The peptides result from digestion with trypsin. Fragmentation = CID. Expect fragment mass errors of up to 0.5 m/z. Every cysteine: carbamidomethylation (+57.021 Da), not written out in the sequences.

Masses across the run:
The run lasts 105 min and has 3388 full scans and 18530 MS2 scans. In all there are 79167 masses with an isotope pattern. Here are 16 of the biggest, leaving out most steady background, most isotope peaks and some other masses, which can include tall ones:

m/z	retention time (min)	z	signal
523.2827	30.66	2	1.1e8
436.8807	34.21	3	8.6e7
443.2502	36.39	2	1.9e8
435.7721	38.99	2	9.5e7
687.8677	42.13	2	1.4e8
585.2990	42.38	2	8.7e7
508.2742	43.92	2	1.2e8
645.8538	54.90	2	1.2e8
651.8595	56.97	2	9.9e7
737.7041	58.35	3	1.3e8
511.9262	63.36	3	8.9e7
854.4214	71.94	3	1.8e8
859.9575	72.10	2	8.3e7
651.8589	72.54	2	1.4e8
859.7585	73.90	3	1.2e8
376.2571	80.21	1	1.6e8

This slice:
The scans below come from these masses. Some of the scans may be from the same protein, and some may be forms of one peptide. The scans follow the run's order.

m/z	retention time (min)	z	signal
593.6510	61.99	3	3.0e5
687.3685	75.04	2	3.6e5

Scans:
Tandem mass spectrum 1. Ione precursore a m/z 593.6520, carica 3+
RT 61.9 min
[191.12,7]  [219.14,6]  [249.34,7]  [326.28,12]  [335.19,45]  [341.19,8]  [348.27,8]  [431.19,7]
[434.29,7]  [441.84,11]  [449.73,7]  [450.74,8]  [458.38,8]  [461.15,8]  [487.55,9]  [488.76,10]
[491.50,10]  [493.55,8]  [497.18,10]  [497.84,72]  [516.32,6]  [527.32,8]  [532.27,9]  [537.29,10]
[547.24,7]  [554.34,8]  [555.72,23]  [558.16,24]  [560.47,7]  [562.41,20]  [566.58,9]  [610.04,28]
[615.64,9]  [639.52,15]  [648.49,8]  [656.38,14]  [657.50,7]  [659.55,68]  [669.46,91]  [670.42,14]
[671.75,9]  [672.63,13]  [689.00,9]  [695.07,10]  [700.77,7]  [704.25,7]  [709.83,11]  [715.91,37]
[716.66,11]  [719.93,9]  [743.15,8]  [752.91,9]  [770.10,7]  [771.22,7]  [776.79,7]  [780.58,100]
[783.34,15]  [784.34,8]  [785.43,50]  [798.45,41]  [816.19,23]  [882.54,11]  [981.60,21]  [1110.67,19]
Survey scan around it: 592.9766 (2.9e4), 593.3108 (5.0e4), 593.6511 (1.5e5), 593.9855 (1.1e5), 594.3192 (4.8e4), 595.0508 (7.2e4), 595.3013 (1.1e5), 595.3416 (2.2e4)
First choice: none found

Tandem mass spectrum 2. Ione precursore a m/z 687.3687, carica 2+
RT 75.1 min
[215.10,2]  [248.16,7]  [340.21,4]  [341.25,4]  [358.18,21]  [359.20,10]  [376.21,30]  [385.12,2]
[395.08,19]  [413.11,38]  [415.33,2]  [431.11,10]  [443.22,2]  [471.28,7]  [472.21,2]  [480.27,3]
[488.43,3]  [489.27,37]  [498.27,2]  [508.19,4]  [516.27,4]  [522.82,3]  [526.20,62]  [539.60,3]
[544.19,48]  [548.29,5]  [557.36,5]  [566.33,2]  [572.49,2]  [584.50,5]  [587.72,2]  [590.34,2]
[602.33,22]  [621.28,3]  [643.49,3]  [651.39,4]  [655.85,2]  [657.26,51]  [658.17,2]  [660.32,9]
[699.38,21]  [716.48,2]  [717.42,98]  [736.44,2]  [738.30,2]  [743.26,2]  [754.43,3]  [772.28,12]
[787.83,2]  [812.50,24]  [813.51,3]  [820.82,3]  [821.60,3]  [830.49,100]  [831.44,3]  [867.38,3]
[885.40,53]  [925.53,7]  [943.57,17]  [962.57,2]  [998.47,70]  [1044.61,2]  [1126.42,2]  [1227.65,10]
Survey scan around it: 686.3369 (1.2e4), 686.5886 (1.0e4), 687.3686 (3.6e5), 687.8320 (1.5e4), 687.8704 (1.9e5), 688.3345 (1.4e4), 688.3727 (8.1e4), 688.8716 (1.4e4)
First choice: MDAIILDLGGDIK
Estimated confidence: confident
Marked peaks:
y8: 830.49
y7: 717.42
b5-H2O: 526.20
b8: 885.40
b6: 657.26
b5: 544.19
b4-H2O: 413.11
y5: 489.27
y8-H2O: 812.50
y6: 602.33
y7-H2O: 699.38
y3-NH3: 358.18
y9: 943.57
b7: 772.28
b4: 431.11
b12: 1227.65
y5-H2O: 471.28
y9-H2O: 925.53
a5: 516.27
y8 isotope: 831.44
b7-H2O: 754.43
b8-H2O: 867.38
b6 isotope: 658.17

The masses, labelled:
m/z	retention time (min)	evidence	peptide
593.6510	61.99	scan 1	unknown
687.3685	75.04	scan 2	MDAIILDLGGDIK